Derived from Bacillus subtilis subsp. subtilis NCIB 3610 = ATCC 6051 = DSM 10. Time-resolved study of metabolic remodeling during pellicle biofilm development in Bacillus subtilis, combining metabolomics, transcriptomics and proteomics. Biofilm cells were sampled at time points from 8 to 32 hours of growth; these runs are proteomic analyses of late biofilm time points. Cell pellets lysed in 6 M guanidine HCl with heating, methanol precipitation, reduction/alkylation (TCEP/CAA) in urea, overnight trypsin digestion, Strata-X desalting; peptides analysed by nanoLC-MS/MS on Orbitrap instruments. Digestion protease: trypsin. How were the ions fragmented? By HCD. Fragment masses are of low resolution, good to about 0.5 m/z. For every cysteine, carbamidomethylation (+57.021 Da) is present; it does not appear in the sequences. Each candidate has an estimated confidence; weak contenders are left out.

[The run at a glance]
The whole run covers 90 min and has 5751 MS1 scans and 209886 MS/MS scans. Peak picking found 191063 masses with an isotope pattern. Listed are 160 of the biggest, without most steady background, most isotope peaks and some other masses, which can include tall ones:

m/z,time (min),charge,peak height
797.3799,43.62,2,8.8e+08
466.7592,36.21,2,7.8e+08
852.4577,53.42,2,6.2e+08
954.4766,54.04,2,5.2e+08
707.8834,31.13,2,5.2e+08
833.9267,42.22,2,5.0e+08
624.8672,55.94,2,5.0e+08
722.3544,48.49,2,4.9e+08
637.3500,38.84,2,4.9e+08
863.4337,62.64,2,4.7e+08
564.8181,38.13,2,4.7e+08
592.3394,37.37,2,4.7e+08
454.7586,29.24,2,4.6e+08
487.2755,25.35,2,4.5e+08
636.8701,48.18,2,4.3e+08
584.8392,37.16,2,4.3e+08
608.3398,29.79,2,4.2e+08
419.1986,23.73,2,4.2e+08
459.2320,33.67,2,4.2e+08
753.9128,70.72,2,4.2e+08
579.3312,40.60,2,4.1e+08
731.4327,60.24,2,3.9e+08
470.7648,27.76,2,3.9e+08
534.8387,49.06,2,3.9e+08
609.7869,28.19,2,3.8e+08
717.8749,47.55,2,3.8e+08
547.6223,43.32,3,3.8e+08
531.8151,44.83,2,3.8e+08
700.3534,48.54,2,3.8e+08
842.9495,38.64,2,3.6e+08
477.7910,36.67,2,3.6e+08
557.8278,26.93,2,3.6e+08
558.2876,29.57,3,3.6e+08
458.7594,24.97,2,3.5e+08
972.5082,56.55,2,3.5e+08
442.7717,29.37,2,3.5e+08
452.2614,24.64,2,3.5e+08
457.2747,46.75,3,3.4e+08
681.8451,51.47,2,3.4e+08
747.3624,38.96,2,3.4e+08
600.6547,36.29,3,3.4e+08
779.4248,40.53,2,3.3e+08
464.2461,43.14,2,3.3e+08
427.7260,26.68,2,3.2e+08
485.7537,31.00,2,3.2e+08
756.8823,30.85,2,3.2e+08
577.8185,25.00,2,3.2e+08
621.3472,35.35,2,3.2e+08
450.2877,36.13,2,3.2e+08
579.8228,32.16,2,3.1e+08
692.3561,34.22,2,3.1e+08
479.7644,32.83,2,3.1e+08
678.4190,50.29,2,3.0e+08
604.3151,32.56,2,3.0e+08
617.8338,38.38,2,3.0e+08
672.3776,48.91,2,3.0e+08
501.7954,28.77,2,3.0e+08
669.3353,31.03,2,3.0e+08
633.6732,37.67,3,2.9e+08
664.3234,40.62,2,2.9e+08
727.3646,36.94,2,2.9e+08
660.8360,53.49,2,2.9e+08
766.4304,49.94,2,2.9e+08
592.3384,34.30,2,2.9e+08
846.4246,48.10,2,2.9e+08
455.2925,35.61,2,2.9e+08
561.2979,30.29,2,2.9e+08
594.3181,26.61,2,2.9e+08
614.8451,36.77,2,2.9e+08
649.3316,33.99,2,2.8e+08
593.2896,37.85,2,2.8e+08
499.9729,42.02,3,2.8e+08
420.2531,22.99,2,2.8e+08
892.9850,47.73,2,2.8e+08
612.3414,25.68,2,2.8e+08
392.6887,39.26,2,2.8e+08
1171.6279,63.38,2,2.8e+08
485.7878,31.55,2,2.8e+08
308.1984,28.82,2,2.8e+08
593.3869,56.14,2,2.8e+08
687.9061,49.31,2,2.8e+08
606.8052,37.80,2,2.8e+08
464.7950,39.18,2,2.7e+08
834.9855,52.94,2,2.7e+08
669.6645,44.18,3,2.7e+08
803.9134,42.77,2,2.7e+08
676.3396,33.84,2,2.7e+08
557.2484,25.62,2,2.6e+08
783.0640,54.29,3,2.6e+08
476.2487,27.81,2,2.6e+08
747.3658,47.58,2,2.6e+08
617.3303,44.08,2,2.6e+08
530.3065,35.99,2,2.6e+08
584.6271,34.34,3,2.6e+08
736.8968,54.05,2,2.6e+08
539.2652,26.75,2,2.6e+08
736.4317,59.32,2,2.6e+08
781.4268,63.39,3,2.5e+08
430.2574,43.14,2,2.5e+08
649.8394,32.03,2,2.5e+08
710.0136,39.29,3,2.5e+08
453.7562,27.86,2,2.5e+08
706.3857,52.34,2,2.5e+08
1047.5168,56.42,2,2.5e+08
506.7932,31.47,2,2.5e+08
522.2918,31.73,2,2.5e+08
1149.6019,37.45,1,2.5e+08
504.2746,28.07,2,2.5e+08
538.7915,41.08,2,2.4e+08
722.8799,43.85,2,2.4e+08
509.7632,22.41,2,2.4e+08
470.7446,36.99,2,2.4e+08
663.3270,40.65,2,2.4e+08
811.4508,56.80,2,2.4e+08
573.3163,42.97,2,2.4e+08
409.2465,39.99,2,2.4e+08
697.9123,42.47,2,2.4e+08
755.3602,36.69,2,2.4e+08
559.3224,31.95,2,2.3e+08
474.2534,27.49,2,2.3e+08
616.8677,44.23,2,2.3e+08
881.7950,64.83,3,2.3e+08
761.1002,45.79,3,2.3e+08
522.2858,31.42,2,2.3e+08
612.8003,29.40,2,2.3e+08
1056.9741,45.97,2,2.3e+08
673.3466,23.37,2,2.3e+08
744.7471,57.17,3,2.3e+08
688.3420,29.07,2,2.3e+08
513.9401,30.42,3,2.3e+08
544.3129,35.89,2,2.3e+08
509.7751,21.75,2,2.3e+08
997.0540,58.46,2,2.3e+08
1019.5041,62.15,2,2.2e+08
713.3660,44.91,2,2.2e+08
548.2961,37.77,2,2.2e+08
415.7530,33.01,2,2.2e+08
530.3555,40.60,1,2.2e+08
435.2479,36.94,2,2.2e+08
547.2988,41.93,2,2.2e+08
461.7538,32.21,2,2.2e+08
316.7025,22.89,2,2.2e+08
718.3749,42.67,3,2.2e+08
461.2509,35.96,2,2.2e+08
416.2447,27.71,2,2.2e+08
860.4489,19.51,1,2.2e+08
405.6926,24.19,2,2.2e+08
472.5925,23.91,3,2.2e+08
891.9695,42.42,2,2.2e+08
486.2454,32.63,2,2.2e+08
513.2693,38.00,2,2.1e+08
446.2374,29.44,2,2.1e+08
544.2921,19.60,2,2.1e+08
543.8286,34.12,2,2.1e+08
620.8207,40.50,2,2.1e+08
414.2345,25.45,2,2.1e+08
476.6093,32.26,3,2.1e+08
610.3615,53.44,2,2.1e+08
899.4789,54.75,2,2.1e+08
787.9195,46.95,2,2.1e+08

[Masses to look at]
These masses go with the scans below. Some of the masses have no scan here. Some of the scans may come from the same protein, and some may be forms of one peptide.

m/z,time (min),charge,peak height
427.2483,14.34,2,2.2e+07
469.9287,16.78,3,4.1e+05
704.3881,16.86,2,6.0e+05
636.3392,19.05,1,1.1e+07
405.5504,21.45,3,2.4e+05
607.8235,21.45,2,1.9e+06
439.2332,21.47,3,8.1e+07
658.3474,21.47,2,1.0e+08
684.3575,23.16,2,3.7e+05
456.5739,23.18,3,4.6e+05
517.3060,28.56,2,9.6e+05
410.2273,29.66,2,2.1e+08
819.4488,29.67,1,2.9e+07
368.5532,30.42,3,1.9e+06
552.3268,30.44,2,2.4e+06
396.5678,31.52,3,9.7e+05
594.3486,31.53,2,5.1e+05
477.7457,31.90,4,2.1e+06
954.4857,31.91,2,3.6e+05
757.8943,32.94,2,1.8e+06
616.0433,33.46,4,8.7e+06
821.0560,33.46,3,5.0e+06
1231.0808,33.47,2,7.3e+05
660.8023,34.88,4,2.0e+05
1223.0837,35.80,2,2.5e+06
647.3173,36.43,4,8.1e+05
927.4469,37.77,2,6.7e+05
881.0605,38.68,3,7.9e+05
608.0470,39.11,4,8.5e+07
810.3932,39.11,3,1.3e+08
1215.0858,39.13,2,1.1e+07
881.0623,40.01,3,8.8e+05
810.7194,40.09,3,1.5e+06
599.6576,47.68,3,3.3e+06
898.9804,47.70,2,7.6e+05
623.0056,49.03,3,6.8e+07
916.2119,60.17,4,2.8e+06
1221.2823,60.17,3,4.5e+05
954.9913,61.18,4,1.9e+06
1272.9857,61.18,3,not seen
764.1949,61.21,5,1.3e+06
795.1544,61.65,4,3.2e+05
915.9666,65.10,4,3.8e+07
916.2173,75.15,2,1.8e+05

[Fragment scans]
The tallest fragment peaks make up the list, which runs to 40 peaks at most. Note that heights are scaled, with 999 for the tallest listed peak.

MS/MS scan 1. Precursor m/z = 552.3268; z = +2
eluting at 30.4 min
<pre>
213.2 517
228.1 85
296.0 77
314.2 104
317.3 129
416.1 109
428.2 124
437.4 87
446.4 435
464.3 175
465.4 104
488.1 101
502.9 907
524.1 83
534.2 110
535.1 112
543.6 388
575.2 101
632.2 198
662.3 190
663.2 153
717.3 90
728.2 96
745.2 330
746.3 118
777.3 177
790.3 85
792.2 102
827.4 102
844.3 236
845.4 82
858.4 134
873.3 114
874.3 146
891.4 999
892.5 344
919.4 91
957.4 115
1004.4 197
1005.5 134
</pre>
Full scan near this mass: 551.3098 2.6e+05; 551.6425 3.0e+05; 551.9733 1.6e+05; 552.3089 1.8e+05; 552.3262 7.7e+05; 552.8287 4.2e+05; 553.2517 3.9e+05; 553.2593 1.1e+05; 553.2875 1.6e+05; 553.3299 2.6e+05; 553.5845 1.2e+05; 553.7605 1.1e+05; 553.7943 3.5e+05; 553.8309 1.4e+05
Peptide: VLNDK(+70.04)FGIK, 85%
Interpreted peaks: 213.2 b2; 446.4 y7^2+; 464.3 y4; 502.9 y8^2+; 543.6 p-H2O^2+; 662.3 y5; 777.3 y6; 827.4 b7-NH3; 844.3 b7; 845.4 b7 isotope; 873.3 y7-H2O; 891.4 y7; 892.5 y7 isotope; 957.4 b8; 1004.4 y8; 1005.5 y8 isotope

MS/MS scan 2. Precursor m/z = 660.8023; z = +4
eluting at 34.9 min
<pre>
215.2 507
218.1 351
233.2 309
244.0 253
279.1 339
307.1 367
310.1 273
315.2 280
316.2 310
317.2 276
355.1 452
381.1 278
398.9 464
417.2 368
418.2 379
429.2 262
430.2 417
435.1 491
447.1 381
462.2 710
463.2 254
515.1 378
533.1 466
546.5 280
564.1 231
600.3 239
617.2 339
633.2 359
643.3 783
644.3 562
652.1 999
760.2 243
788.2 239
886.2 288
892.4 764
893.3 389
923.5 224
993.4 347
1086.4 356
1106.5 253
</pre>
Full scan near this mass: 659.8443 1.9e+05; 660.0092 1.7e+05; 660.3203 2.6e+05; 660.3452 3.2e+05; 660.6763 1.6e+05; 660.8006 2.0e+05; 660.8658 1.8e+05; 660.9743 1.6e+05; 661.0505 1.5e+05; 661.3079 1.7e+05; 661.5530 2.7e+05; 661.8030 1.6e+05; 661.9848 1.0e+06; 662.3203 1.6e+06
Peptide: YDAANHDVISNASCTTNCLAPFAK, 90%
Interpreted peaks: 218.1 y2; 279.1 b2; 462.2 y4; 463.2 y4 isotope; 760.2 b14^2+; 788.2 y22^3+; 886.2 b8; 1086.4 b10

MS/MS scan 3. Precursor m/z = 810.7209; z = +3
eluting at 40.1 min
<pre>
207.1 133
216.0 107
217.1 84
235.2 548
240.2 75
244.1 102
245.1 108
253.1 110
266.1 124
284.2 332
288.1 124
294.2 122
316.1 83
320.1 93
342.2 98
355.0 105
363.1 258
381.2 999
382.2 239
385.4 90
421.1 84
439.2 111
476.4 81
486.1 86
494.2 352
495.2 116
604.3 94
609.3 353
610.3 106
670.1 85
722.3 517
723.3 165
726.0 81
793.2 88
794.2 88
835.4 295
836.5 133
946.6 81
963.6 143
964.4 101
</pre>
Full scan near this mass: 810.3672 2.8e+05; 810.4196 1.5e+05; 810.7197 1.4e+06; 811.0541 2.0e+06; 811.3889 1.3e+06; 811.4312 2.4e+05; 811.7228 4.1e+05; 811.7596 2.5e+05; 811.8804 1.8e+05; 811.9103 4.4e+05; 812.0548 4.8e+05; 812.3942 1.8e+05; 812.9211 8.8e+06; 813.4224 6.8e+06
Peptide: GMMTTVHSYTN(+0.98)DQQILDLPHK, 40% or GMMTTVHSYTNDQ(+0.98)QILDLPHK, 30% or GMMTTVHSYTNDQQILDLPHK at M+1, 10% or GMMTTVHSYTNDQQ(+0.98)ILDLPHK, 10%
Interpreted peaks under the best match: 266.1 y2-H2O; 284.2 y2; 320.1 b3; 363.1 y3-H2O; 381.2 y3; 382.2 y3 isotope; 421.1 b4; 476.4 y4-H2O; 494.2 y4; 495.2 y4 isotope; 609.3 y5; 610.3 y5 isotope; 670.1 b12^2+; 722.3 y6; 723.3 y6 isotope; 793.2 y13^2+; 835.4 y7; 836.5 y7 isotope; 963.6 y8; 964.4 y8 isotope

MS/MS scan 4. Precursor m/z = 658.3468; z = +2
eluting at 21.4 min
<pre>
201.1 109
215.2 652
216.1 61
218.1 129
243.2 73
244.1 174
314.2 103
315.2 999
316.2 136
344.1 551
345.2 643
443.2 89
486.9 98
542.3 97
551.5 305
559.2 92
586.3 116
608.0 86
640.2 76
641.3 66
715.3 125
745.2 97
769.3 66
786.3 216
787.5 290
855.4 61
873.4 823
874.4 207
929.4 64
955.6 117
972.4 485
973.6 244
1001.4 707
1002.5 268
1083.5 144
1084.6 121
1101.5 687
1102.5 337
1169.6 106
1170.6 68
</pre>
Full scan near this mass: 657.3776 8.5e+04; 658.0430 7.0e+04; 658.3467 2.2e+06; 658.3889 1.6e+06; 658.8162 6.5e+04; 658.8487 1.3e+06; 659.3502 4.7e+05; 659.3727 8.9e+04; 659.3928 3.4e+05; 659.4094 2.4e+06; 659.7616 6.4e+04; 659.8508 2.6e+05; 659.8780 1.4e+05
Peptide: TIEVSAERDPAK, 99%
Interpreted peaks: 201.1 y2-NH3; 215.2 b2; 218.1 y2; 315.2 y3; 344.1 b3; 443.2 b4; 486.9 y9^2+; 542.3 y10-H2O^2+; 551.5 y10^2+; 586.3 y5; 608.0 y11^2+; 715.3 y6; 769.3 y7-NH3; 786.3 y7; 855.4 y8-H2O; 873.4 y8; 874.4 y8 isotope; 972.4 y9; 973.6 y9 isotope; 1001.4 b9; 1002.5 b9 isotope; 1083.5 y10-H2O; 1084.6 y10-H2O isotope; 1101.5 y10; 1102.5 y10 isotope; 1169.6 b11; 1170.6 b11 isotope

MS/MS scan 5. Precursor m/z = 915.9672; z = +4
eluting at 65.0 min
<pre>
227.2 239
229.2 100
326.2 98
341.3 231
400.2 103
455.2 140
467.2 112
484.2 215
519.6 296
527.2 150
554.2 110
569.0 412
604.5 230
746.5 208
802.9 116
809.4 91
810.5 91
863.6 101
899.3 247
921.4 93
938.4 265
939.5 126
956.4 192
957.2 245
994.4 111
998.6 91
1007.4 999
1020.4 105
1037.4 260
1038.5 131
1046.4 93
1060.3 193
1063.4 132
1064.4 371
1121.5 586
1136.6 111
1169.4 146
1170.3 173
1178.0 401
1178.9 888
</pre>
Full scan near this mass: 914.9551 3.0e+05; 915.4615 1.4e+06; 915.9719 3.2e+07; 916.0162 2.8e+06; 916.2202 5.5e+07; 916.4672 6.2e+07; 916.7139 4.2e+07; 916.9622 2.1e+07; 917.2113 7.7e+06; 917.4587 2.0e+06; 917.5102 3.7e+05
Peptide: AALNNPEVEVVAVNDLTDANMLAHLLQYDSVHGK, 90%
Interpreted peaks: 341.3 y3; 467.2 b5-NH3 or y8^2+; 484.2 b5; 527.2 y5; 569.0 b11^2+; 809.4 b8; 863.6 y15^2+; 921.4 b9-NH3; 938.4 b9; 939.5 b9 isotope; 956.4 y17^2+; 1007.4 y18^2+; 1020.4 b10-NH3; 1037.4 b10; 1038.5 b10 isotope; 1046.4 y9; 1063.4 y19^2+; 1121.5 y20^2+; 1136.6 b11; 1178.0 y21^2+

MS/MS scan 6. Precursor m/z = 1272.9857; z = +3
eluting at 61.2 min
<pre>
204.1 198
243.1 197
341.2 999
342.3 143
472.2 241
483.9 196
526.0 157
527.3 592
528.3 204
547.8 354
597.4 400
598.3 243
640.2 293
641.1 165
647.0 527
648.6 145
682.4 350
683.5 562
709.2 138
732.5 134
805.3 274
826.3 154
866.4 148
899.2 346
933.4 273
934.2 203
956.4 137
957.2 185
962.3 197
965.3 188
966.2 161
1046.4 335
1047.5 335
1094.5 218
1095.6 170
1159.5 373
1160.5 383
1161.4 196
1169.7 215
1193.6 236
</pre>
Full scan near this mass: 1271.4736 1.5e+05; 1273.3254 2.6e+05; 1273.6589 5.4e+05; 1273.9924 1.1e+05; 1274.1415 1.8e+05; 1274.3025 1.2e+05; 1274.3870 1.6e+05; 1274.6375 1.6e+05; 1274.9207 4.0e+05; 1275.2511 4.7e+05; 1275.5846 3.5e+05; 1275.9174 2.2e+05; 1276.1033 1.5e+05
Relative to scan 5, the neutral mass is about 156.10 Da heavier. Shared peaks include scan 5's y3, y5, y9 and y17^2+. Shifted by that mass, divided by the ion's charge: scan 5's b5 to 640.2 (b6 here), b9 to 1094.5 (b10 here), b10 to 1193.6 (b11 here), b11^2+ to 647.0 (b12^2+ here).
Peptide: RAALNNPEVEVVAVNDLTDANMLAHLLQYDSVHGK, 99%
Interpreted peaks: 204.1 y2; 341.2 y3; 527.3 y5; 528.3 y5 isotope; 547.8 b10^2+; 597.4 b11^2+; 640.2 b6; 647.0 b12^2+; 682.4 b13^2+; 805.3 y7; 866.4 b8; 899.2 y16^2+; 933.4 y8; 956.4 y17^2+; 962.3 b27^3+; 1046.4 y9; 1094.5 b10; 1095.6 b10 isotope; 1159.5 y10; 1160.5 b22-H2O^2+ or b22-NH3^2+; 1193.6 b11

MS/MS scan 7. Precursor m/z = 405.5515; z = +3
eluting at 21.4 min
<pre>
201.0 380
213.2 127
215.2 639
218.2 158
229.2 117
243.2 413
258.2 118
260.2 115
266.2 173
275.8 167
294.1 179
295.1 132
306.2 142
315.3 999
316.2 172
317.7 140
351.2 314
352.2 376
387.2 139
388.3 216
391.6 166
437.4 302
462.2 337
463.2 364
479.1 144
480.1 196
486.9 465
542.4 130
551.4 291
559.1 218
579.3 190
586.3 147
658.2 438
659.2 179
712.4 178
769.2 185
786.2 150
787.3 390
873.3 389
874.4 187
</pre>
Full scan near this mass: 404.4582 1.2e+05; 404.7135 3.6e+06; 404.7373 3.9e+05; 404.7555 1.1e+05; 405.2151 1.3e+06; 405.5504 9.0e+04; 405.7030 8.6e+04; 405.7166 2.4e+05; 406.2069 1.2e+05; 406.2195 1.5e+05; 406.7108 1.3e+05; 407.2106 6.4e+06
Against scan 4, this peptide measures about 101.05 Da lighter. The two peak together, so the shorter may have broken off the longer in the ion source. Recurring here: that scan's y2, y3, y5, y8, y9^2+ and y10^2+. Moved by the same mass: that scan's b3 to 243.2 (b2 here).
Peptide: IEVSAERDPAK, 99%
Interpreted peaks: 215.2 a2; 218.2 y2; 243.2 b2; 294.1 y5^2+; 306.2 b6-H2O^2+; 315.3 y3; 437.4 y8^2+; 486.9 y9^2+; 551.4 y10^2+; 586.3 y5; 873.3 y8; 874.4 y8 isotope

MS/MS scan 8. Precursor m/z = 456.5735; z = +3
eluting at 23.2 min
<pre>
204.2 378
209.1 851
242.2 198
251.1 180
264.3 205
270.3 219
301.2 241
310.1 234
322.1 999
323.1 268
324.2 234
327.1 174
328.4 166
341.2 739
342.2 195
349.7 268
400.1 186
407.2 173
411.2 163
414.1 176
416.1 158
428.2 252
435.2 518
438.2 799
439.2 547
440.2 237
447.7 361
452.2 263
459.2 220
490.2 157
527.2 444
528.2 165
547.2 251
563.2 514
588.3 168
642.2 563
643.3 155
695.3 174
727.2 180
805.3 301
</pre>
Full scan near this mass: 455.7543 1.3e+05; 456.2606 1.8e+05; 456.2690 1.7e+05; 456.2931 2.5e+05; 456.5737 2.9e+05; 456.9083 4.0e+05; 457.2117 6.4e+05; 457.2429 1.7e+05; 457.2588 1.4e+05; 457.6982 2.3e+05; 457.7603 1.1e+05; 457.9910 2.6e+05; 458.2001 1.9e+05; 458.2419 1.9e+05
Against scan 6, the neutral mass is about 2449.24 Da lighter. Recurring here: that scan's y2, y3, y5 and y7.
Peptide: AHLLQYDSVHGK, 99%
Interpreted peaks: 204.2 y2; 209.1 b2; 264.3 y5^2+; 322.1 b3; 341.2 y3; 349.7 y9^3+; 407.2 a4; 435.2 b4; 440.2 y4; 527.2 y5; 528.2 y5 isotope; 563.2 b5; 642.2 y6; 643.3 y6 isotope; 805.3 y7

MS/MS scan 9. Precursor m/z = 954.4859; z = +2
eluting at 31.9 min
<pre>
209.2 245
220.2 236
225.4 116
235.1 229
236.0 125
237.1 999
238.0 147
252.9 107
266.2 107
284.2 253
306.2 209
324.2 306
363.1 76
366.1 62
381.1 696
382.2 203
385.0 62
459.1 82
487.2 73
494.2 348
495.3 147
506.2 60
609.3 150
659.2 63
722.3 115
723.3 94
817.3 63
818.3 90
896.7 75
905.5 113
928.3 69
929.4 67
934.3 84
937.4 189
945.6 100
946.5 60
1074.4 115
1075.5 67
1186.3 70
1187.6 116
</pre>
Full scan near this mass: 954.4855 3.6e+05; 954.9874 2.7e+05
Peptide: VHSYTNDQQILDLPHK, 99%
Interpreted peaks: 209.2 a2; 237.1 b2; 266.2 y2-H2O; 284.2 y2; 306.2 b3-H2O; 324.2 b3; 363.1 y3-H2O; 381.1 y3; 382.2 y3 isotope; 459.1 a4; 487.2 b4; 494.2 y4; 495.3 y4 isotope; 609.3 y5; 722.3 y6; 817.3 b7; 928.3 b8-NH3; 945.6 p-H2O^2+; 1186.3 b10

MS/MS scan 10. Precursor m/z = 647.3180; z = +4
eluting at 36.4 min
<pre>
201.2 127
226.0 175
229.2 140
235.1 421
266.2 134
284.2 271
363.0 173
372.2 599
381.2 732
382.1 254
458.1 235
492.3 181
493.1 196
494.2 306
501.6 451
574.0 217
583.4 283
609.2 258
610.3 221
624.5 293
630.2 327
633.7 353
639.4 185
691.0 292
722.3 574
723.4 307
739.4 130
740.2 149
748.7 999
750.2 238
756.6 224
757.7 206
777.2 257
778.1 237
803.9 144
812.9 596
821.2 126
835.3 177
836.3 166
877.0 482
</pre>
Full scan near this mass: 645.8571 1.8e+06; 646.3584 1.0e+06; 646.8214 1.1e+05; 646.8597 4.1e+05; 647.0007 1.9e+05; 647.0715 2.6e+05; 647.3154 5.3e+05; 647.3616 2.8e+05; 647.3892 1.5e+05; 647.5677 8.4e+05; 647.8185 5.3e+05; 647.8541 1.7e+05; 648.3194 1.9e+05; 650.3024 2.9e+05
Peptide: not identified

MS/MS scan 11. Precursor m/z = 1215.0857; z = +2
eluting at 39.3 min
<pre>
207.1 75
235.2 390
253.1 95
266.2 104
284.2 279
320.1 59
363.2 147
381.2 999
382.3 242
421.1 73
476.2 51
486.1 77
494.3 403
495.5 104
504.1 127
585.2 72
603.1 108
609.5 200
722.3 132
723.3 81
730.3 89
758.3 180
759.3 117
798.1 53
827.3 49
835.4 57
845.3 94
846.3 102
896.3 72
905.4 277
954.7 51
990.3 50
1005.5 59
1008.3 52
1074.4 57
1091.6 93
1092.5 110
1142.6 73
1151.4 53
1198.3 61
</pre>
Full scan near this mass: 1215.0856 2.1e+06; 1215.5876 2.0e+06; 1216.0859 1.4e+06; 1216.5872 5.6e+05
Against scan 9, this peptide measures about 521.20 Da heavier. Shared peaks include that scan's y2, y3, y4 and y6. Moved by the same mass: that scan's b2 to 758.3 (b7 here), b3 to 845.3 (b8 here), b4 to 1008.3 (b9 here).
Peptide: GMMTTVHSYTNDQQILDLPHK, 99%
Interpreted peaks: 284.2 y2; 320.1 b3; 363.2 y3-H2O; 381.2 y3; 382.3 y3 isotope; 421.1 b4; 476.2 y4-H2O; 494.3 y4; 495.5 y4 isotope; 504.1 b5-H2O; 722.3 y6; 723.3 y6 isotope; 730.3 a7; 758.3 b7; 827.3 b8-H2O; 835.4 y7; 845.3 b8; 905.4 y15^2+; 954.7 y16^2+; 990.3 b9-H2O; 1005.5 y17^2+; 1008.3 b9; 1091.6 y9

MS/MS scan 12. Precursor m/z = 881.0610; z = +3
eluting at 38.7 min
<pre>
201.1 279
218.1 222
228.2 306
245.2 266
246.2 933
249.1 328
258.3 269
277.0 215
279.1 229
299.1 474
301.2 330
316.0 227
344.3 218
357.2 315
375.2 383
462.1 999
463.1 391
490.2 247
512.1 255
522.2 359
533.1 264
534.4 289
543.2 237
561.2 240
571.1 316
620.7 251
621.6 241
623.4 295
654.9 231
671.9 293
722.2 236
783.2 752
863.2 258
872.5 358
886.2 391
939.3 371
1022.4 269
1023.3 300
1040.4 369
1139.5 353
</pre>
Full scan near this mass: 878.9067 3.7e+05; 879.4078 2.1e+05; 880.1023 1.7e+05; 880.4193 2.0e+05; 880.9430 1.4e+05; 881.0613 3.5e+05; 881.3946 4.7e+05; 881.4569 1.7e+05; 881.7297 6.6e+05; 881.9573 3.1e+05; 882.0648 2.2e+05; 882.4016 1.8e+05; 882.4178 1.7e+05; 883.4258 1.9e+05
Compared with scan 2, the neutral mass is about 0.98 Da heavier. Recurring here: that scan's b2, b8, y2 and y4.
Peptide: YDAANHDVISNASCTTN(+0.98)CLAPFAK, 50% or YDAANHDVISN(+0.98)ASCTTNCLAPFAK, 20%
The doubt is over which residue is modified.
Interpreted peaks under the best match: 201.1 y2-NH3; 218.1 y2; 279.1 b2; 462.1 y4; 463.1 y4 isotope; 533.1 y5; 886.2 b8; 1022.4 y9

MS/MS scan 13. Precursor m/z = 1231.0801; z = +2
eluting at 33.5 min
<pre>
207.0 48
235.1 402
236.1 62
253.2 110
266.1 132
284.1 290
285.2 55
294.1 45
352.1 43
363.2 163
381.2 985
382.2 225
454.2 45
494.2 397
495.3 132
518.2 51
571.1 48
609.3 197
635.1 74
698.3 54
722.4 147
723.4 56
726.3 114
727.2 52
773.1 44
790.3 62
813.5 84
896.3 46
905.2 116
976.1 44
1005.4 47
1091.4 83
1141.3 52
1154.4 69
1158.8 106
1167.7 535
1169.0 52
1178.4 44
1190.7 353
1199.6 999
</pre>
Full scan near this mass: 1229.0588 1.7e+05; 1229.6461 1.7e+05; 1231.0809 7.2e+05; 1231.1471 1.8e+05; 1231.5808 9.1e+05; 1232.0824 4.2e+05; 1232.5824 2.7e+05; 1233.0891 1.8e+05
Relative to scan 11, this peptide measures about 31.99 Da heavier. Shared peaks include that scan's y2, y3, y4, y6, y9, y15^2+ and y17^2+. Shifted by that mass: scan 11's b3 to 352.1, b7 to 790.3.
Peptide: GM(+15.99)M(+15.99)TTVHSYTNDQQILDLPHK, 99%
Interpreted peaks: 266.1 y2-H2O; 284.1 y2; 352.1 b3; 363.2 y3-H2O; 381.2 y3; 382.2 y3 isotope; 494.2 y4; 495.3 y4 isotope; 609.3 y5; 635.1 b6-H2O; 722.4 y6; 723.4 y6 isotope; 790.3 b7; 905.2 y15^2+; 1005.4 y17^2+; 1091.4 y9; 1141.3 b10

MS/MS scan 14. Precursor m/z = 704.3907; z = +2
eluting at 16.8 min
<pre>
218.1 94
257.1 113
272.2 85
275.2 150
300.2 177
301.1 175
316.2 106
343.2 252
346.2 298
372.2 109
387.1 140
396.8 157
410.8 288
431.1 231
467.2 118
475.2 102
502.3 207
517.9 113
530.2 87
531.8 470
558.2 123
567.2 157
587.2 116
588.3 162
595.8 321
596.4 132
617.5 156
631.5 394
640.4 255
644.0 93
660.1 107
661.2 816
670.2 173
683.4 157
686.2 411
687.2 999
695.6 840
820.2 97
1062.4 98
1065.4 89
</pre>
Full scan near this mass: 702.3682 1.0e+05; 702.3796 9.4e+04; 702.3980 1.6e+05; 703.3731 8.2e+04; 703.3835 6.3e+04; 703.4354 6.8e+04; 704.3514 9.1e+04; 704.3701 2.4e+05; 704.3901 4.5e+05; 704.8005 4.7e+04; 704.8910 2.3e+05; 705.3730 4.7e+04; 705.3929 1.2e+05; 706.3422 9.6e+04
Peptide: RADAAK(+70.04)HLEAGAK, 85%
Interpreted peaks: 218.1 y2; 257.1 y3-H2O; 275.2 y3; 343.2 b3; 346.2 y4; 410.8 b7^2+; 467.2 b5-H2O; 475.2 y5; 531.8 b9^2+; 588.3 y6; 595.8 b11^2+; 617.5 y12-H2O^2+; 631.5 b12^2+; 683.4 b6; 695.6 p-H2O^2+; 1062.4 b9

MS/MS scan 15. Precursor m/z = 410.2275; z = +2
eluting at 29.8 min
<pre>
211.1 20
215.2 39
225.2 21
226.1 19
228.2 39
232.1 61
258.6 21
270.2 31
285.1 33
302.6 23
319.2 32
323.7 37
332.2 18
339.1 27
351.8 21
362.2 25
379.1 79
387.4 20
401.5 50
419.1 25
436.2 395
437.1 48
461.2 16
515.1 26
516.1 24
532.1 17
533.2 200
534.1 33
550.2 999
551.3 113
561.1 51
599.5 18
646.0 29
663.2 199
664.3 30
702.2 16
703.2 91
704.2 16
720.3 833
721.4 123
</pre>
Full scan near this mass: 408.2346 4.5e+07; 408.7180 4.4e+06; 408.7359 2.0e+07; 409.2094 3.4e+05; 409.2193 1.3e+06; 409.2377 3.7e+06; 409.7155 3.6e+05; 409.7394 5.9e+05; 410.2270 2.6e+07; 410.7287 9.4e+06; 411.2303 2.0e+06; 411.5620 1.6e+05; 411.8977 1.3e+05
Peptide: VGINGFGR, 99%
Interpreted peaks: 232.1 y2; 270.2 b3; 362.2 y3-NH3; 379.1 y3; 419.1 y4-NH3; 436.2 y4; 437.1 y4 isotope; 533.2 y5-NH3; 534.1 y5-NH3 isotope; 550.2 y5; 551.3 y5 isotope; 663.2 y6; 664.3 y6 isotope; 703.2 y7-NH3; 704.2 y7-NH3 isotope; 720.3 y7; 721.4 y7 isotope

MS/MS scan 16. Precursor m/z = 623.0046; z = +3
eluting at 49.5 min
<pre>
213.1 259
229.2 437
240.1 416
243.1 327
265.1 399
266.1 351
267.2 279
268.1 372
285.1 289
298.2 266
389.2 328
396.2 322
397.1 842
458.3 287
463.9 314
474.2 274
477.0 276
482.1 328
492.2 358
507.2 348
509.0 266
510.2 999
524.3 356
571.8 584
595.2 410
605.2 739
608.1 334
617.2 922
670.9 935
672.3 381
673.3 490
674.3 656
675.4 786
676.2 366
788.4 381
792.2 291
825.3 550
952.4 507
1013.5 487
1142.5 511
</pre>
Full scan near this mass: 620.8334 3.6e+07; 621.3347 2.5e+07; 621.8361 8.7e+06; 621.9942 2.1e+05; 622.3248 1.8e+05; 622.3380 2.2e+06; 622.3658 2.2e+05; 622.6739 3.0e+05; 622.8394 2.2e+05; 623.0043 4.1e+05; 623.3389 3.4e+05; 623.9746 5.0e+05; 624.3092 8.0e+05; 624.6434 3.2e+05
Peptide: unidentified

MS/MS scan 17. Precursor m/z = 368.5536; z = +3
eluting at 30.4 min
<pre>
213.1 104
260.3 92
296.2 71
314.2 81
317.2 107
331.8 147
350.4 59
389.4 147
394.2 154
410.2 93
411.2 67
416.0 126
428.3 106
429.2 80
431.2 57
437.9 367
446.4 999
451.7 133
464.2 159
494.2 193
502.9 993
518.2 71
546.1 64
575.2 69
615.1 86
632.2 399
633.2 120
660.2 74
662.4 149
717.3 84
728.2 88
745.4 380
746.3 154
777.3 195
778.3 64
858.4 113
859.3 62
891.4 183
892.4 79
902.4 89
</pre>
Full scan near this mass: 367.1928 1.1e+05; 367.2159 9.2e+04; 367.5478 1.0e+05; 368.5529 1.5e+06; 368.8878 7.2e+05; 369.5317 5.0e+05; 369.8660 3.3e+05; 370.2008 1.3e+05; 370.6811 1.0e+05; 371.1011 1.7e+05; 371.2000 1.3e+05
Same neutral mass as scan 1, at another charge and at about the same time. The peaks in common include that scan's b2, y4, y5, y6, y7, y7^2+ and y8^2+.
Peptide: VLNDK(+70.04)FGIK, 90%
Interpreted peaks: 213.1 b2; 260.3 y2; 317.2 y3; 331.8 y5^2+; 389.4 y6^2+; 394.2 b6^2+; 446.4 y7^2+; 464.2 y4; 502.9 y8^2+; 662.4 y5; 777.3 y6; 778.3 y6 isotope; 891.4 y7; 892.4 y7 isotope

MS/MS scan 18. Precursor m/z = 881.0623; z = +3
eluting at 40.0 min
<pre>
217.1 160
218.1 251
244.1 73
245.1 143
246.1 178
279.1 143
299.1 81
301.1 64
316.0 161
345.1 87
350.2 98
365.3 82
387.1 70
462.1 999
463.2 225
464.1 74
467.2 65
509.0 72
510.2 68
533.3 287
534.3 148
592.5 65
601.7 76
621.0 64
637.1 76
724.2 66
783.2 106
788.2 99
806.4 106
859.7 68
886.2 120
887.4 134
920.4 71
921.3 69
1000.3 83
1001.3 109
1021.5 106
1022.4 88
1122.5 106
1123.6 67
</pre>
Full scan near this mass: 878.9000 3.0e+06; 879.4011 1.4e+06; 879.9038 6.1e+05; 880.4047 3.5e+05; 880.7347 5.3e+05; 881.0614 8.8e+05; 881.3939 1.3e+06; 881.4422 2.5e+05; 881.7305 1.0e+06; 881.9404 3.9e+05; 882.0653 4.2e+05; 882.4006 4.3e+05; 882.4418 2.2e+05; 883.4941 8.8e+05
Compared with scan 2, the neutral mass is about 0.98 Da heavier. Recurring here: that scan's b2, y2 and y4.
Peptide: YDAAN(+0.98)HDVISNASCTTNCLAPFAK, 90%
Interpreted peaks: 218.1 y2; 279.1 b2; 350.2 b3; 365.3 y3; 462.1 y4; 463.2 y4 isotope; 533.3 y5; 601.7 b11^2+; 637.1 b12^2+; 788.2 b7; 806.4 y7; 887.4 b8; 920.4 y8; 1000.3 b9; 1021.5 y9; 1122.5 y10; 1123.6 y10 isotope

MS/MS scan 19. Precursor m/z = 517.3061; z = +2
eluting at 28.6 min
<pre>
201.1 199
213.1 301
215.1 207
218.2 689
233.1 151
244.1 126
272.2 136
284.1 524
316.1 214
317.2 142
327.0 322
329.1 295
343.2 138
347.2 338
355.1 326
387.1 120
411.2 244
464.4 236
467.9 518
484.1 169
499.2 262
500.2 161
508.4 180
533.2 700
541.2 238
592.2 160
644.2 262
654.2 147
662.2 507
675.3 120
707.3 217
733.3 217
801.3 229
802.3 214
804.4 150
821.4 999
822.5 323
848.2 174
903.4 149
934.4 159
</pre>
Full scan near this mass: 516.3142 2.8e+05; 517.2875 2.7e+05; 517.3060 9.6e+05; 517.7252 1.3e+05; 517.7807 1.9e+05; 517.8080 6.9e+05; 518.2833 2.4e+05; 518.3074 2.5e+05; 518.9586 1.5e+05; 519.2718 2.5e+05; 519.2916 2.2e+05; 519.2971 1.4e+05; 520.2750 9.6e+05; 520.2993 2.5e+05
Against scan 17, this peptide measures about 70.04 Da lighter. Recurring here: that scan's b2 and y4. Moved by the same mass, divided by the ion's charge: scan 17's y5 to 592.2, y6 to 707.3, y7 to 821.4, y7^2+ to 411.2, y8^2+ to 467.9.
Peptide: VLNDKFGIK, 99%
Interpreted peaks: 213.1 b2; 327.0 b3; 411.2 y7^2+; 464.4 y4; 467.9 y8^2+; 508.4 p-H2O^2+; 592.2 y5; 707.3 y6; 804.4 y7-NH3; 821.4 y7; 822.5 y7 isotope; 934.4 y8

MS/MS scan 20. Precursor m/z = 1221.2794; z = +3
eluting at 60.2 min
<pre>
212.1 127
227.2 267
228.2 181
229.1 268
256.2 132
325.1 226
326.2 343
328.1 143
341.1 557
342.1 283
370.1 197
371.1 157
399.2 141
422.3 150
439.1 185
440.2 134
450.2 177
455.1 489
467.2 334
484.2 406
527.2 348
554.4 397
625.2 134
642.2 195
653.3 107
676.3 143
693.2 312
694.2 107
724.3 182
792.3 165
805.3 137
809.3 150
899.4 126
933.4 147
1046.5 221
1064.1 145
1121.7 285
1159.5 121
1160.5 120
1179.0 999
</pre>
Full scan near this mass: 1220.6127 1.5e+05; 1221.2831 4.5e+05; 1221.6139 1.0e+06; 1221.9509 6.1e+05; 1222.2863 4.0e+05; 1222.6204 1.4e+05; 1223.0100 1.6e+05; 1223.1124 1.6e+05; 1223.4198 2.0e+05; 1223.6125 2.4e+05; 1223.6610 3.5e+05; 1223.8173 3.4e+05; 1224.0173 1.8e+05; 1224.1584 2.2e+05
Relative to scan 5, this peptide measures about 0.98 Da heavier. Shared peaks include scan 5's b5, b8, y3, y5, y9 and y20^2+.
Peptide: AALNNPEVEVVAVNDLTDAN(+0.98)MLAHLLQYDSVHGK, 70%
Interpreted peaks: 256.2 b3; 341.1 y3; 370.1 b4; 422.3 y4-H2O; 440.2 y4; 467.2 y8^2+ or b5-NH3; 484.2 b5; 527.2 y5; 625.2 y6-NH3; 642.2 y6; 693.2 b7-NH3; 694.2 b7-NH3 isotope; 792.3 b8-NH3; 805.3 y7; 809.3 b8; 899.4 y16^2+; 933.4 y8; 1046.5 y9; 1064.1 y19^2+; 1121.7 y20^2+; 1159.5 y10; 1179.0 y21^2+

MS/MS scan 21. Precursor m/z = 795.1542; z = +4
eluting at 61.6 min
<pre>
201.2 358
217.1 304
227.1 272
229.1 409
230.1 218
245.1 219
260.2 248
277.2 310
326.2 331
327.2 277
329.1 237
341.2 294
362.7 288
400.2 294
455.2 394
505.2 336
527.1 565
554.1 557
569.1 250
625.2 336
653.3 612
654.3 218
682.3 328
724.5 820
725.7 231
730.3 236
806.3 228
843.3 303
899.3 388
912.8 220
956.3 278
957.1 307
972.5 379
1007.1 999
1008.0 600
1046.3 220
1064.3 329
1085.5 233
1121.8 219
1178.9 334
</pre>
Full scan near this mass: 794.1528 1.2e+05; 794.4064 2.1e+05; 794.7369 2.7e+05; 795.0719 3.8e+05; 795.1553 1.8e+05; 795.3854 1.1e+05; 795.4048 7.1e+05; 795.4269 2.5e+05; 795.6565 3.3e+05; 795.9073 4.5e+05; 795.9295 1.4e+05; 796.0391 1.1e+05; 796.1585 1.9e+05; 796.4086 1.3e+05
Relative to scan 5, this peptide measures about 483.25 Da lighter. The peaks in common include that scan's y3, y5, y9, y17^2+ and y18^2+. Moved by the same mass: scan 5's b8 to 326.2 (b3 here), b9 to 455.2 (b4 here), b10 to 554.1 (b5 here), b11 to 653.3 (b6 here).
Peptide: PEVEVVAVNDLTDANMLAHLLQYDSVHGK, 90%
Interpreted peaks: 227.1 b2; 326.2 b3; 341.2 y3; 362.7 b7^2+; 455.2 b4; 527.1 y5; 554.1 b5; 653.3 b6; 654.3 b6 isotope; 724.5 b7; 725.7 b7 isotope; 806.3 y14^2+; 899.3 y16^2+; 956.3 y17^2+; 1007.1 y18^2+; 1046.3 y9

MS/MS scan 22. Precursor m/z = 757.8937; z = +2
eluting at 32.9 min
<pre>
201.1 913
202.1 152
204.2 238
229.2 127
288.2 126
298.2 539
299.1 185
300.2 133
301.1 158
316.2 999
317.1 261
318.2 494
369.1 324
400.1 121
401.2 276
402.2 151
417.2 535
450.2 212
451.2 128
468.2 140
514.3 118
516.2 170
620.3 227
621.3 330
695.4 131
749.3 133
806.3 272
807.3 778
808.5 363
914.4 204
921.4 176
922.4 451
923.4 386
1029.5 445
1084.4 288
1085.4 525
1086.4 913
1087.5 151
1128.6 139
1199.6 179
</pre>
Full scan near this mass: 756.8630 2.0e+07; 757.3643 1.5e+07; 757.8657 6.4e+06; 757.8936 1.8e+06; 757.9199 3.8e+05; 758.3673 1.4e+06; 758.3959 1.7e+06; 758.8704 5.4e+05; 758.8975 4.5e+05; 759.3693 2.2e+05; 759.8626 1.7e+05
Peptide: AEVSVDGNNLVVNGK, 99%
Interpreted peaks: 201.1 b2; 204.2 y2; 301.1 y3-NH3; 318.2 y3; 369.1 b4-H2O; 417.2 y4; 468.2 b5-H2O; 516.2 y5; 914.4 y9; 1029.5 y10; 1128.6 y11

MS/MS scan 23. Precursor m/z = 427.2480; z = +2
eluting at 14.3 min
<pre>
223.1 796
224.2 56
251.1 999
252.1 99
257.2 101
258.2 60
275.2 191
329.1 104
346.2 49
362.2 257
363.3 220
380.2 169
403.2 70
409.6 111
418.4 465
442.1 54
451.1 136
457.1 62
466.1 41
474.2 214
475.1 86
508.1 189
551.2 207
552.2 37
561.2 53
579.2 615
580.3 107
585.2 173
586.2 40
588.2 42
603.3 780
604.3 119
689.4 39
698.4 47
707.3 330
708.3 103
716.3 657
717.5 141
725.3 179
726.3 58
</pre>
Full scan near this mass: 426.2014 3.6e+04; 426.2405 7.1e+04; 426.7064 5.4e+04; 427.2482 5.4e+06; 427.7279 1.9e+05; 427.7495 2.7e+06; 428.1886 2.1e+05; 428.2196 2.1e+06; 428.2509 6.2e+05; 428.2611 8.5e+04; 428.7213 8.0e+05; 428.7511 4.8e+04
Peptide: HLEAGAKK, 50% or HIEAGAKK, 50%
Leucine and isoleucine cannot be told apart here.
Interpreted peaks under the best match: 223.1 a2; 251.1 b2; 257.2 y2-H2O; 275.2 y2; 329.1 y3-NH3; 346.2 y3; 362.2 b3-H2O; 380.2 b3; 403.2 y4; 418.4 p-H2O^2+; 451.1 b4; 457.1 y5-NH3; 474.2 y5; 475.1 y5 isotope; 508.1 b5; 551.2 a6; 561.2 b6-H2O; 579.2 b6; 580.3 b6 isotope; 585.2 y6-H2O; 603.3 y6; 604.3 y6 isotope; 689.4 b7-H2O; 698.4 y7-H2O; 707.3 b7; 708.3 b7 isotope; 716.3 y7; 717.5 y7 isotope

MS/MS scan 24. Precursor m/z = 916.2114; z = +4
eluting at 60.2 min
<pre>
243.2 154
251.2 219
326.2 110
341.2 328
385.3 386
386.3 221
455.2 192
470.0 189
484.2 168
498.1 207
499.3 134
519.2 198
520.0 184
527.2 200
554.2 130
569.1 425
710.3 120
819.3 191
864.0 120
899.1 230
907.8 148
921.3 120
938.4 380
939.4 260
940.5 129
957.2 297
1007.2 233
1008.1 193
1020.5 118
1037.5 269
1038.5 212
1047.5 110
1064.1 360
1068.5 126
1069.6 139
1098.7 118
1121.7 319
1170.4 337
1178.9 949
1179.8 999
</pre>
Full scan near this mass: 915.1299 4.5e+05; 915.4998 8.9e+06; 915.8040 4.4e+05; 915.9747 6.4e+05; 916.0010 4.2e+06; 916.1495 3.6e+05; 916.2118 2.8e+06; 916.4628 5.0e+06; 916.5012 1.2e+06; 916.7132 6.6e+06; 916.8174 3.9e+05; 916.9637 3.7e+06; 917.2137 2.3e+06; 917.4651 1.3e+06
Compared with scan 5, this peptide measures about 0.98 Da heavier. Recurring here: that scan's b5, b9, b10, y3, y5, y15^2+, y18^2+ and y20^2+.
Peptide: AALNNPEVEVVAVNDLTDANMLAHLLQ(+0.98)YDSVHGK, 55% or AALNNPEVEVVAVNDLTDAN(+0.98)MLAHLLQYDSVHGK, 20%
The doubt is over which residue is modified.
Interpreted peaks under the best match: 341.2 y3; 484.2 b5; 527.2 y5; 710.3 b7; 819.3 y22^3+; 864.0 y15^2+; 938.4 b9; 939.4 b9 isotope; 957.2 y17^2+; 1007.2 y18^2+; 1020.5 b10-NH3; 1037.5 b10; 1038.5 b10 isotope; 1047.5 y9; 1064.1 y19^2+; 1121.7 y20^2+; 1178.9 y21^2+

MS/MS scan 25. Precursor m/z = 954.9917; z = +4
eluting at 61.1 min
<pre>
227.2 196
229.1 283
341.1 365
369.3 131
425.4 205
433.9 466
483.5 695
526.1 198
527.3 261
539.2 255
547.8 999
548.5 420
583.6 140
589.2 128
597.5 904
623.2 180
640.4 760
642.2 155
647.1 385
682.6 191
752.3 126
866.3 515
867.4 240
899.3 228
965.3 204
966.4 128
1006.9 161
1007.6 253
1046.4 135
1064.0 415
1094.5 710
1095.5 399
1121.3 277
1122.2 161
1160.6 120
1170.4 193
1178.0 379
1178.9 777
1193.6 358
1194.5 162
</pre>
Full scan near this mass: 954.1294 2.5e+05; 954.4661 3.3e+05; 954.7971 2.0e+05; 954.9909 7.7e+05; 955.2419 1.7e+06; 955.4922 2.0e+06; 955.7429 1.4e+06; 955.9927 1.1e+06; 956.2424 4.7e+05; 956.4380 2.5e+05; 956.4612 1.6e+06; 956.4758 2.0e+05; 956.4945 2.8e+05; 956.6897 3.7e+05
Same neutral mass as scan 6, at another charge and at about the same time. The peaks in common include that scan's b11, b11^2+, b12^2+, b13^2+, y3, y5, y9 and y16^2+.
Peptide: RAALNNPEVEVVAVNDLTDANMLAHLLQYDSVHGK, 99%
Interpreted peaks: 341.1 y3; 369.3 b7^2+; 433.9 b8^2+; 483.5 b9^2+; 526.1 b5; 527.3 y5; 547.8 b10^2+; 597.5 b11^2+; 623.2 b6-NH3; 640.4 b6; 642.2 y6; 647.1 b12^2+; 682.6 b13^2+; 866.3 b8; 867.4 b8 isotope; 899.3 y16^2+; 965.3 b9; 966.4 b9 isotope; 1006.9 y18^2+; 1046.4 y9; 1064.0 y19^2+; 1094.5 b10; 1095.5 b10 isotope; 1121.3 y20^2+; 1178.0 y21^2+; 1193.6 b11; 1194.5 b11 isotope

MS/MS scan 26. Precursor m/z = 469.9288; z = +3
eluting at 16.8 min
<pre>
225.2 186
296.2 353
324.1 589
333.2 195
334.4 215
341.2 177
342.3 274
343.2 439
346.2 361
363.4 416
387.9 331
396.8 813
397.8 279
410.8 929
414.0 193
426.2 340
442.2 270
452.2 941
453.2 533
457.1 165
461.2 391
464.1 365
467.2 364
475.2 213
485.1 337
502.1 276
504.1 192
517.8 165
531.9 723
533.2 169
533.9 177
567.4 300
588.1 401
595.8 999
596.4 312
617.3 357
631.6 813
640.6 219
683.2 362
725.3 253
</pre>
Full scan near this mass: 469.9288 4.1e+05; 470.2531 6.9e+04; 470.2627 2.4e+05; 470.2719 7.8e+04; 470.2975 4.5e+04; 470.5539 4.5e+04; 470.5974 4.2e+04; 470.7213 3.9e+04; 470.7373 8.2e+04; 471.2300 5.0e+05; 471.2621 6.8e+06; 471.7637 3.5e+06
The same neutral mass as scan 14, in a different charge state and at about the same time. Shared peaks include that scan's b6, b7^2+, b9^2+, b11^2+, b12^2+, y4, y5 and y6.
Peptide: RADAAK(+70.04)HLEAGAK, 90%
Interpreted peaks: 333.2 b6-H2O^2+; 342.3 b6^2+; 343.2 b3; 346.2 y4; 363.4 y7^2+; 410.8 b7^2+; 414.0 b4; 457.1 y5-H2O or a5; 464.1 p-H2O^3+; 467.2 b8^2+; 475.2 y5; 485.1 b5; 531.9 b9^2+; 533.2 y10^2+; 567.4 b10^2+; 588.1 y6; 595.8 b11^2+; 631.6 b12^2+; 683.2 b6; 725.3 y7

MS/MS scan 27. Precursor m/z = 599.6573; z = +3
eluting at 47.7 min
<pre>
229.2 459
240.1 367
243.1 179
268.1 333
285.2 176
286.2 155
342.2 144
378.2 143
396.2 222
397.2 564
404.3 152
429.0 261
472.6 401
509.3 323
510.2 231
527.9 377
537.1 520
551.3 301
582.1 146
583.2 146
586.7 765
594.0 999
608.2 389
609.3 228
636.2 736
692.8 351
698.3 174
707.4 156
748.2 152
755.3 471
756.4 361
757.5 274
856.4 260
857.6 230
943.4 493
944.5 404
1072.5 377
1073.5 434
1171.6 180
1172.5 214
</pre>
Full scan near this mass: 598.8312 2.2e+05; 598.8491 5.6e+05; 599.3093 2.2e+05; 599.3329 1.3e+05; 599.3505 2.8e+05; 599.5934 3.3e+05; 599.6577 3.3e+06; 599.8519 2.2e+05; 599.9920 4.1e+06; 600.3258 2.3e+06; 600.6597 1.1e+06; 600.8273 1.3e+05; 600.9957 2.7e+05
Peptide: QGVEIVVESTGFFTKR, 99%
Interpreted peaks: 285.2 b3 or y2-H2O; 378.2 y6^2+; 396.2 b4-H2O; 404.3 y3; 429.0 y7^2+; 472.6 y8^2+; 509.3 b5-H2O; 537.1 y9^2+; 551.3 y4; 586.7 y10^2+; 608.2 b6-H2O; 636.2 y11^2+; 692.8 y12^2+; 698.3 y5; 707.4 b7-H2O; 755.3 y6; 856.4 y7; 943.4 y8; 1072.5 y9; 1171.6 y10

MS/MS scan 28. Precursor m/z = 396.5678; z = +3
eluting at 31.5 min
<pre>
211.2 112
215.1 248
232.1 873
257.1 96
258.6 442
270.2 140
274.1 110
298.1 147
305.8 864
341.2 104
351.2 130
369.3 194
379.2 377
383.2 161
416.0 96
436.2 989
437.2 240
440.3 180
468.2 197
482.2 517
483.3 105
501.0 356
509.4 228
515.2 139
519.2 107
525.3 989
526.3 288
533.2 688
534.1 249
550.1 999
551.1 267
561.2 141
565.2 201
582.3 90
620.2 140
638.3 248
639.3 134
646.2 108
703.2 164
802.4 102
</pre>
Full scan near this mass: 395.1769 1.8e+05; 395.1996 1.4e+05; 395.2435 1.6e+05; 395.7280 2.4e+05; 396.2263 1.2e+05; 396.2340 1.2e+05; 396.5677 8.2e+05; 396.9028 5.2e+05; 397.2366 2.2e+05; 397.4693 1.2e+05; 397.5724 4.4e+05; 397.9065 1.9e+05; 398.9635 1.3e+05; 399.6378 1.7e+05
Relative to scan 15, this peptide measures about 368.24 Da heavier. Shared peaks include scan 15's y2, y3, y4 and y5. Shifted by that mass: scan 15's b3 to 638.3 (b6 here).
Peptide: AVK(+70.04)VGINGFGR, 90%
Interpreted peaks: 215.1 y2-NH3; 232.1 y2; 341.2 a3; 351.2 b3-H2O; 369.3 b3; 379.2 y3; 436.2 y4; 437.2 y4 isotope; 440.3 a4; 468.2 b4; 509.4 y9^2+; 525.3 b5; 526.3 b5 isotope; 550.1 y5; 551.1 y5 isotope; 638.3 b6; 639.3 b6 isotope

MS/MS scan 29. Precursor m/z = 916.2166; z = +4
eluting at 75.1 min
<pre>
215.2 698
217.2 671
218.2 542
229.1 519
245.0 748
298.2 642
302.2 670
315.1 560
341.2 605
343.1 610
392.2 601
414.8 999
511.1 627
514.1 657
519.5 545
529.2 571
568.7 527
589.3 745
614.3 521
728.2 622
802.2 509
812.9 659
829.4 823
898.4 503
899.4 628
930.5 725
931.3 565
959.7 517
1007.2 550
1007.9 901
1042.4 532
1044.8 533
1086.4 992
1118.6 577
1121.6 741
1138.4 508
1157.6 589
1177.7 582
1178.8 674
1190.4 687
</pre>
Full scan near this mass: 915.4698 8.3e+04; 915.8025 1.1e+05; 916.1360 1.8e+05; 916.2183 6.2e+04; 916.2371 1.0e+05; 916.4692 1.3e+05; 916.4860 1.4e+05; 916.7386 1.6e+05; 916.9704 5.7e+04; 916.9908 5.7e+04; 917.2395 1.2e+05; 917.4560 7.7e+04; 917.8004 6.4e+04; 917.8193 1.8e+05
Peptide: unassigned

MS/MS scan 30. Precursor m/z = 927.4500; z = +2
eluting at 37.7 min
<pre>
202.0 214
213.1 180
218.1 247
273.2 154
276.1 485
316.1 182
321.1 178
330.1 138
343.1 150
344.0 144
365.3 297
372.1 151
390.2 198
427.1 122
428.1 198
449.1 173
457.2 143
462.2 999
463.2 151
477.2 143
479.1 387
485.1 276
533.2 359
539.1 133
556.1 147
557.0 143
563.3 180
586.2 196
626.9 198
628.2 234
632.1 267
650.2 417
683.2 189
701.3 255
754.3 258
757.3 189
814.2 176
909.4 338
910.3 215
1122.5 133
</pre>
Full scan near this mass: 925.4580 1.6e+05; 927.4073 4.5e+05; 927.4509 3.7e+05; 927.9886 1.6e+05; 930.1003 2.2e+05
Against scan 18, the neutral mass is about 787.28 Da lighter. The peaks in common include scan 18's y2, y3, y4, y5 and y10. Shifted by that mass: that scan's b9 to 213.1 (b2 here).
Peptide: VISNASCTTNCLAPFAK, 90%
Interpreted peaks: 213.1 b2; 218.1 y2; 365.3 y3; 457.2 a5; 462.2 y4; 463.2 y4 isotope; 485.1 b5; 533.2 y5; 1122.5 y10

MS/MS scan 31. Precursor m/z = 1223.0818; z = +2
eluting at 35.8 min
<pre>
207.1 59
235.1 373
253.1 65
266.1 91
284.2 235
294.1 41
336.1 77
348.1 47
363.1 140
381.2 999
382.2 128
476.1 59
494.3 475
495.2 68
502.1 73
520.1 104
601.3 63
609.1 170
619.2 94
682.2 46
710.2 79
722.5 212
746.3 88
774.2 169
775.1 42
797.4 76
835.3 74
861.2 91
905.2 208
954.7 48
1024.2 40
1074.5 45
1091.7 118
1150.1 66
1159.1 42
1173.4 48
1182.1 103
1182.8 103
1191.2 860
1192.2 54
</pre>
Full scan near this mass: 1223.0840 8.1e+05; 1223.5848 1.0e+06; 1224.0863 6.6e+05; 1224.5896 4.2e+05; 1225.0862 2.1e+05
Compared with scan 13, the neutral mass is about 16.00 Da lighter. Recurring here: scan 13's y2, y3, y4, y6, y9 and y15^2+. Shifted by that mass: scan 13's b3 to 336.1, b7 to 774.2.
Peptide: GMM(+15.99)TTVHSYTNDQQILDLPHK, 65% or GM(+15.99)MTTVHSYTNDQQILDLPHK, 35%
The doubt is over which residue is modified.
Interpreted peaks under the best match: 266.1 y2-H2O; 284.2 y2; 336.1 b3; 363.1 y3-H2O; 381.2 y3; 382.2 y3 isotope; 476.1 y4-H2O; 494.3 y4; 495.2 y4 isotope; 520.1 b5-H2O; 609.1 y5 or a6; 619.2 b6-H2O; 722.5 y6; 746.3 a7; 774.2 b7; 775.1 b7 isotope; 835.3 y7; 861.2 b8; 905.2 y15^2+; 954.7 y16^2+; 1074.5 y9-NH3; 1091.7 y9; 1150.1 b20^2+

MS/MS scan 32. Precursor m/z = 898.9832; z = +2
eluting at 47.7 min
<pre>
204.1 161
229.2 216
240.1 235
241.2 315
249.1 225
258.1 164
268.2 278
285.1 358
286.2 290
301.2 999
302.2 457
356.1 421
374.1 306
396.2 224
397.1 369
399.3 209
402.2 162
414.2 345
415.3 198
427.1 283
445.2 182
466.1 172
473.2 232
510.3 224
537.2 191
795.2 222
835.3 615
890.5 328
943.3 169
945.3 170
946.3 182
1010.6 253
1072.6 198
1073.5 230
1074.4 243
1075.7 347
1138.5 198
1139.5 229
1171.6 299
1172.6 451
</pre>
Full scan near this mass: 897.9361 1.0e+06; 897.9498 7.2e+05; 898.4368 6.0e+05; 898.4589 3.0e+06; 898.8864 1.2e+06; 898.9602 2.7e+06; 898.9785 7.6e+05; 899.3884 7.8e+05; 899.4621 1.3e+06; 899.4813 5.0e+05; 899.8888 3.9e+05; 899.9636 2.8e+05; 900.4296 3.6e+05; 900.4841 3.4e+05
Same neutral mass as scan 27, at another charge and at about the same time. Shared peaks include scan 27's y8, y9 and y10.
Peptide: QGVEIVVESTGFFTKR, 90%
Interpreted peaks: 268.2 b3-NH3; 285.1 b3; 396.2 b4-H2O; 397.1 b4-NH3; 414.2 b4; 510.3 b5-NH3; 835.3 y15^2+; 943.3 y8; 1072.6 y9; 1171.6 y10

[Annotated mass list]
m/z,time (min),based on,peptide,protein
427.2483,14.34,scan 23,HLEAGAKK (I or L uncertain),gapA (or a close relative)
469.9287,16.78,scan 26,RADAAK(+70.04)HLEAGAK,gapA
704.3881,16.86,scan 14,RADAAK(+70.04)HLEAGAK,gapA
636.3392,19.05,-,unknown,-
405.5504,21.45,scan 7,IEVSAERDPAK,gapA
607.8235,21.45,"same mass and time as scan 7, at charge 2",IEVSAERDPAK,gapA
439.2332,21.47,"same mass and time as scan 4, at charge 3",TIEVSAERDPAK,gapA
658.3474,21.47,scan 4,TIEVSAERDPAK,gapA
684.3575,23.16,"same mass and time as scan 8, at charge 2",AHLLQYDSVHGK,gapA
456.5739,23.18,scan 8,AHLLQYDSVHGK,gapA
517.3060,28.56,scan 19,VLNDKFGIK,gapA
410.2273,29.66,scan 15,VGINGFGR,gapA
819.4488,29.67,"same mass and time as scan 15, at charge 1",VGINGFGR,gapA
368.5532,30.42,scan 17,VLNDK(+70.04)FGIK,gapA
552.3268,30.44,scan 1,VLNDK(+70.04)FGIK,gapA
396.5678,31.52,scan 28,AVK(+70.04)VGINGFGR,gapA
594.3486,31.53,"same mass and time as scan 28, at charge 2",AVK(+70.04)VGINGFGR,gapA
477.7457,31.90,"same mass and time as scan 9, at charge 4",VHSYTNDQQILDLPHK,gapA
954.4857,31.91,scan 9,VHSYTNDQQILDLPHK,gapA
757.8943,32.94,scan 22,AEVSVDGNNLVVNGK,gapA
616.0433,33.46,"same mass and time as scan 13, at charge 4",GM(+15.99)M(+15.99)TTVHSYTNDQQILDLPHK,gapA
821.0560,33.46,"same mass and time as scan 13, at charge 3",GM(+15.99)M(+15.99)TTVHSYTNDQQILDLPHK,gapA
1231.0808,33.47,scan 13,GM(+15.99)M(+15.99)TTVHSYTNDQQILDLPHK,gapA
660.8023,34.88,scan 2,YDAANHDVISNASCTTNCLAPFAK,gapA
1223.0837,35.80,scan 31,GMM(+15.99)TTVHSYTNDQQILDLPHK (site uncertain),gapA
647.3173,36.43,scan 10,unknown,-
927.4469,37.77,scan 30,VISNASCTTNCLAPFAK,gapA
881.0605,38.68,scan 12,YDAANHDVISNASCTTN(+0.98)CLAPFAK (uncertain),"gapA, if the peptide is right"
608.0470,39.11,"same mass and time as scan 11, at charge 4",GMMTTVHSYTNDQQILDLPHK,gapA
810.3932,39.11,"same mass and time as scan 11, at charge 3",GMMTTVHSYTNDQQILDLPHK,gapA
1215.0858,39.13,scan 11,GMMTTVHSYTNDQQILDLPHK,gapA
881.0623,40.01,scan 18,YDAAN(+0.98)HDVISNASCTTNCLAPFAK,gapA
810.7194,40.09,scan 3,GMMTTVHSYTN(+0.98)DQQILDLPHK (modification uncertain),gapA
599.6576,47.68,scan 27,QGVEIVVESTGFFTKR,gapA
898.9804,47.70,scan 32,QGVEIVVESTGFFTKR,gapA
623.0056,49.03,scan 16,unknown,-
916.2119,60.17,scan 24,AALNNPEVEVVAVNDLTDANMLAHLLQ(+0.98)YDSVHGK (uncertain),"gapA, if the peptide is right"
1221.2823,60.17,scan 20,AALNNPEVEVVAVNDLTDAN(+0.98)MLAHLLQYDSVHGK (uncertain),"gapA, if the peptide is right"
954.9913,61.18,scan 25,RAALNNPEVEVVAVNDLTDANMLAHLLQYDSVHGK,gapA
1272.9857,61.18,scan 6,RAALNNPEVEVVAVNDLTDANMLAHLLQYDSVHGK,gapA
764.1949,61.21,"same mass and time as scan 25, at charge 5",RAALNNPEVEVVAVNDLTDANMLAHLLQYDSVHGK,gapA
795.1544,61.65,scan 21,PEVEVVAVNDLTDANMLAHLLQYDSVHGK,gapA
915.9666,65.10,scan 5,AALNNPEVEVVAVNDLTDANMLAHLLQYDSVHGK,gapA
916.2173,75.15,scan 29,unknown,-

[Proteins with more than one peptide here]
- Scans 1, 2, 3, 4, 5, 6, 7, 8, 9, 11, 13, 14, 15, 17, 18, 19, 21, 22, 23, 25, 26, 27, 28, 30, 31 and 32: 17 peptides of Glyceraldehyde-3-phosphate dehydrogenase 1 (gapA, P09124). These scans cover residues 2-12, 19-53, 56-82, 88-116, 139-171 and 173-193 of its 335 residues. 1 of the peptides could also come from a close relative. Scans 12, 20 and 24 may belong here too.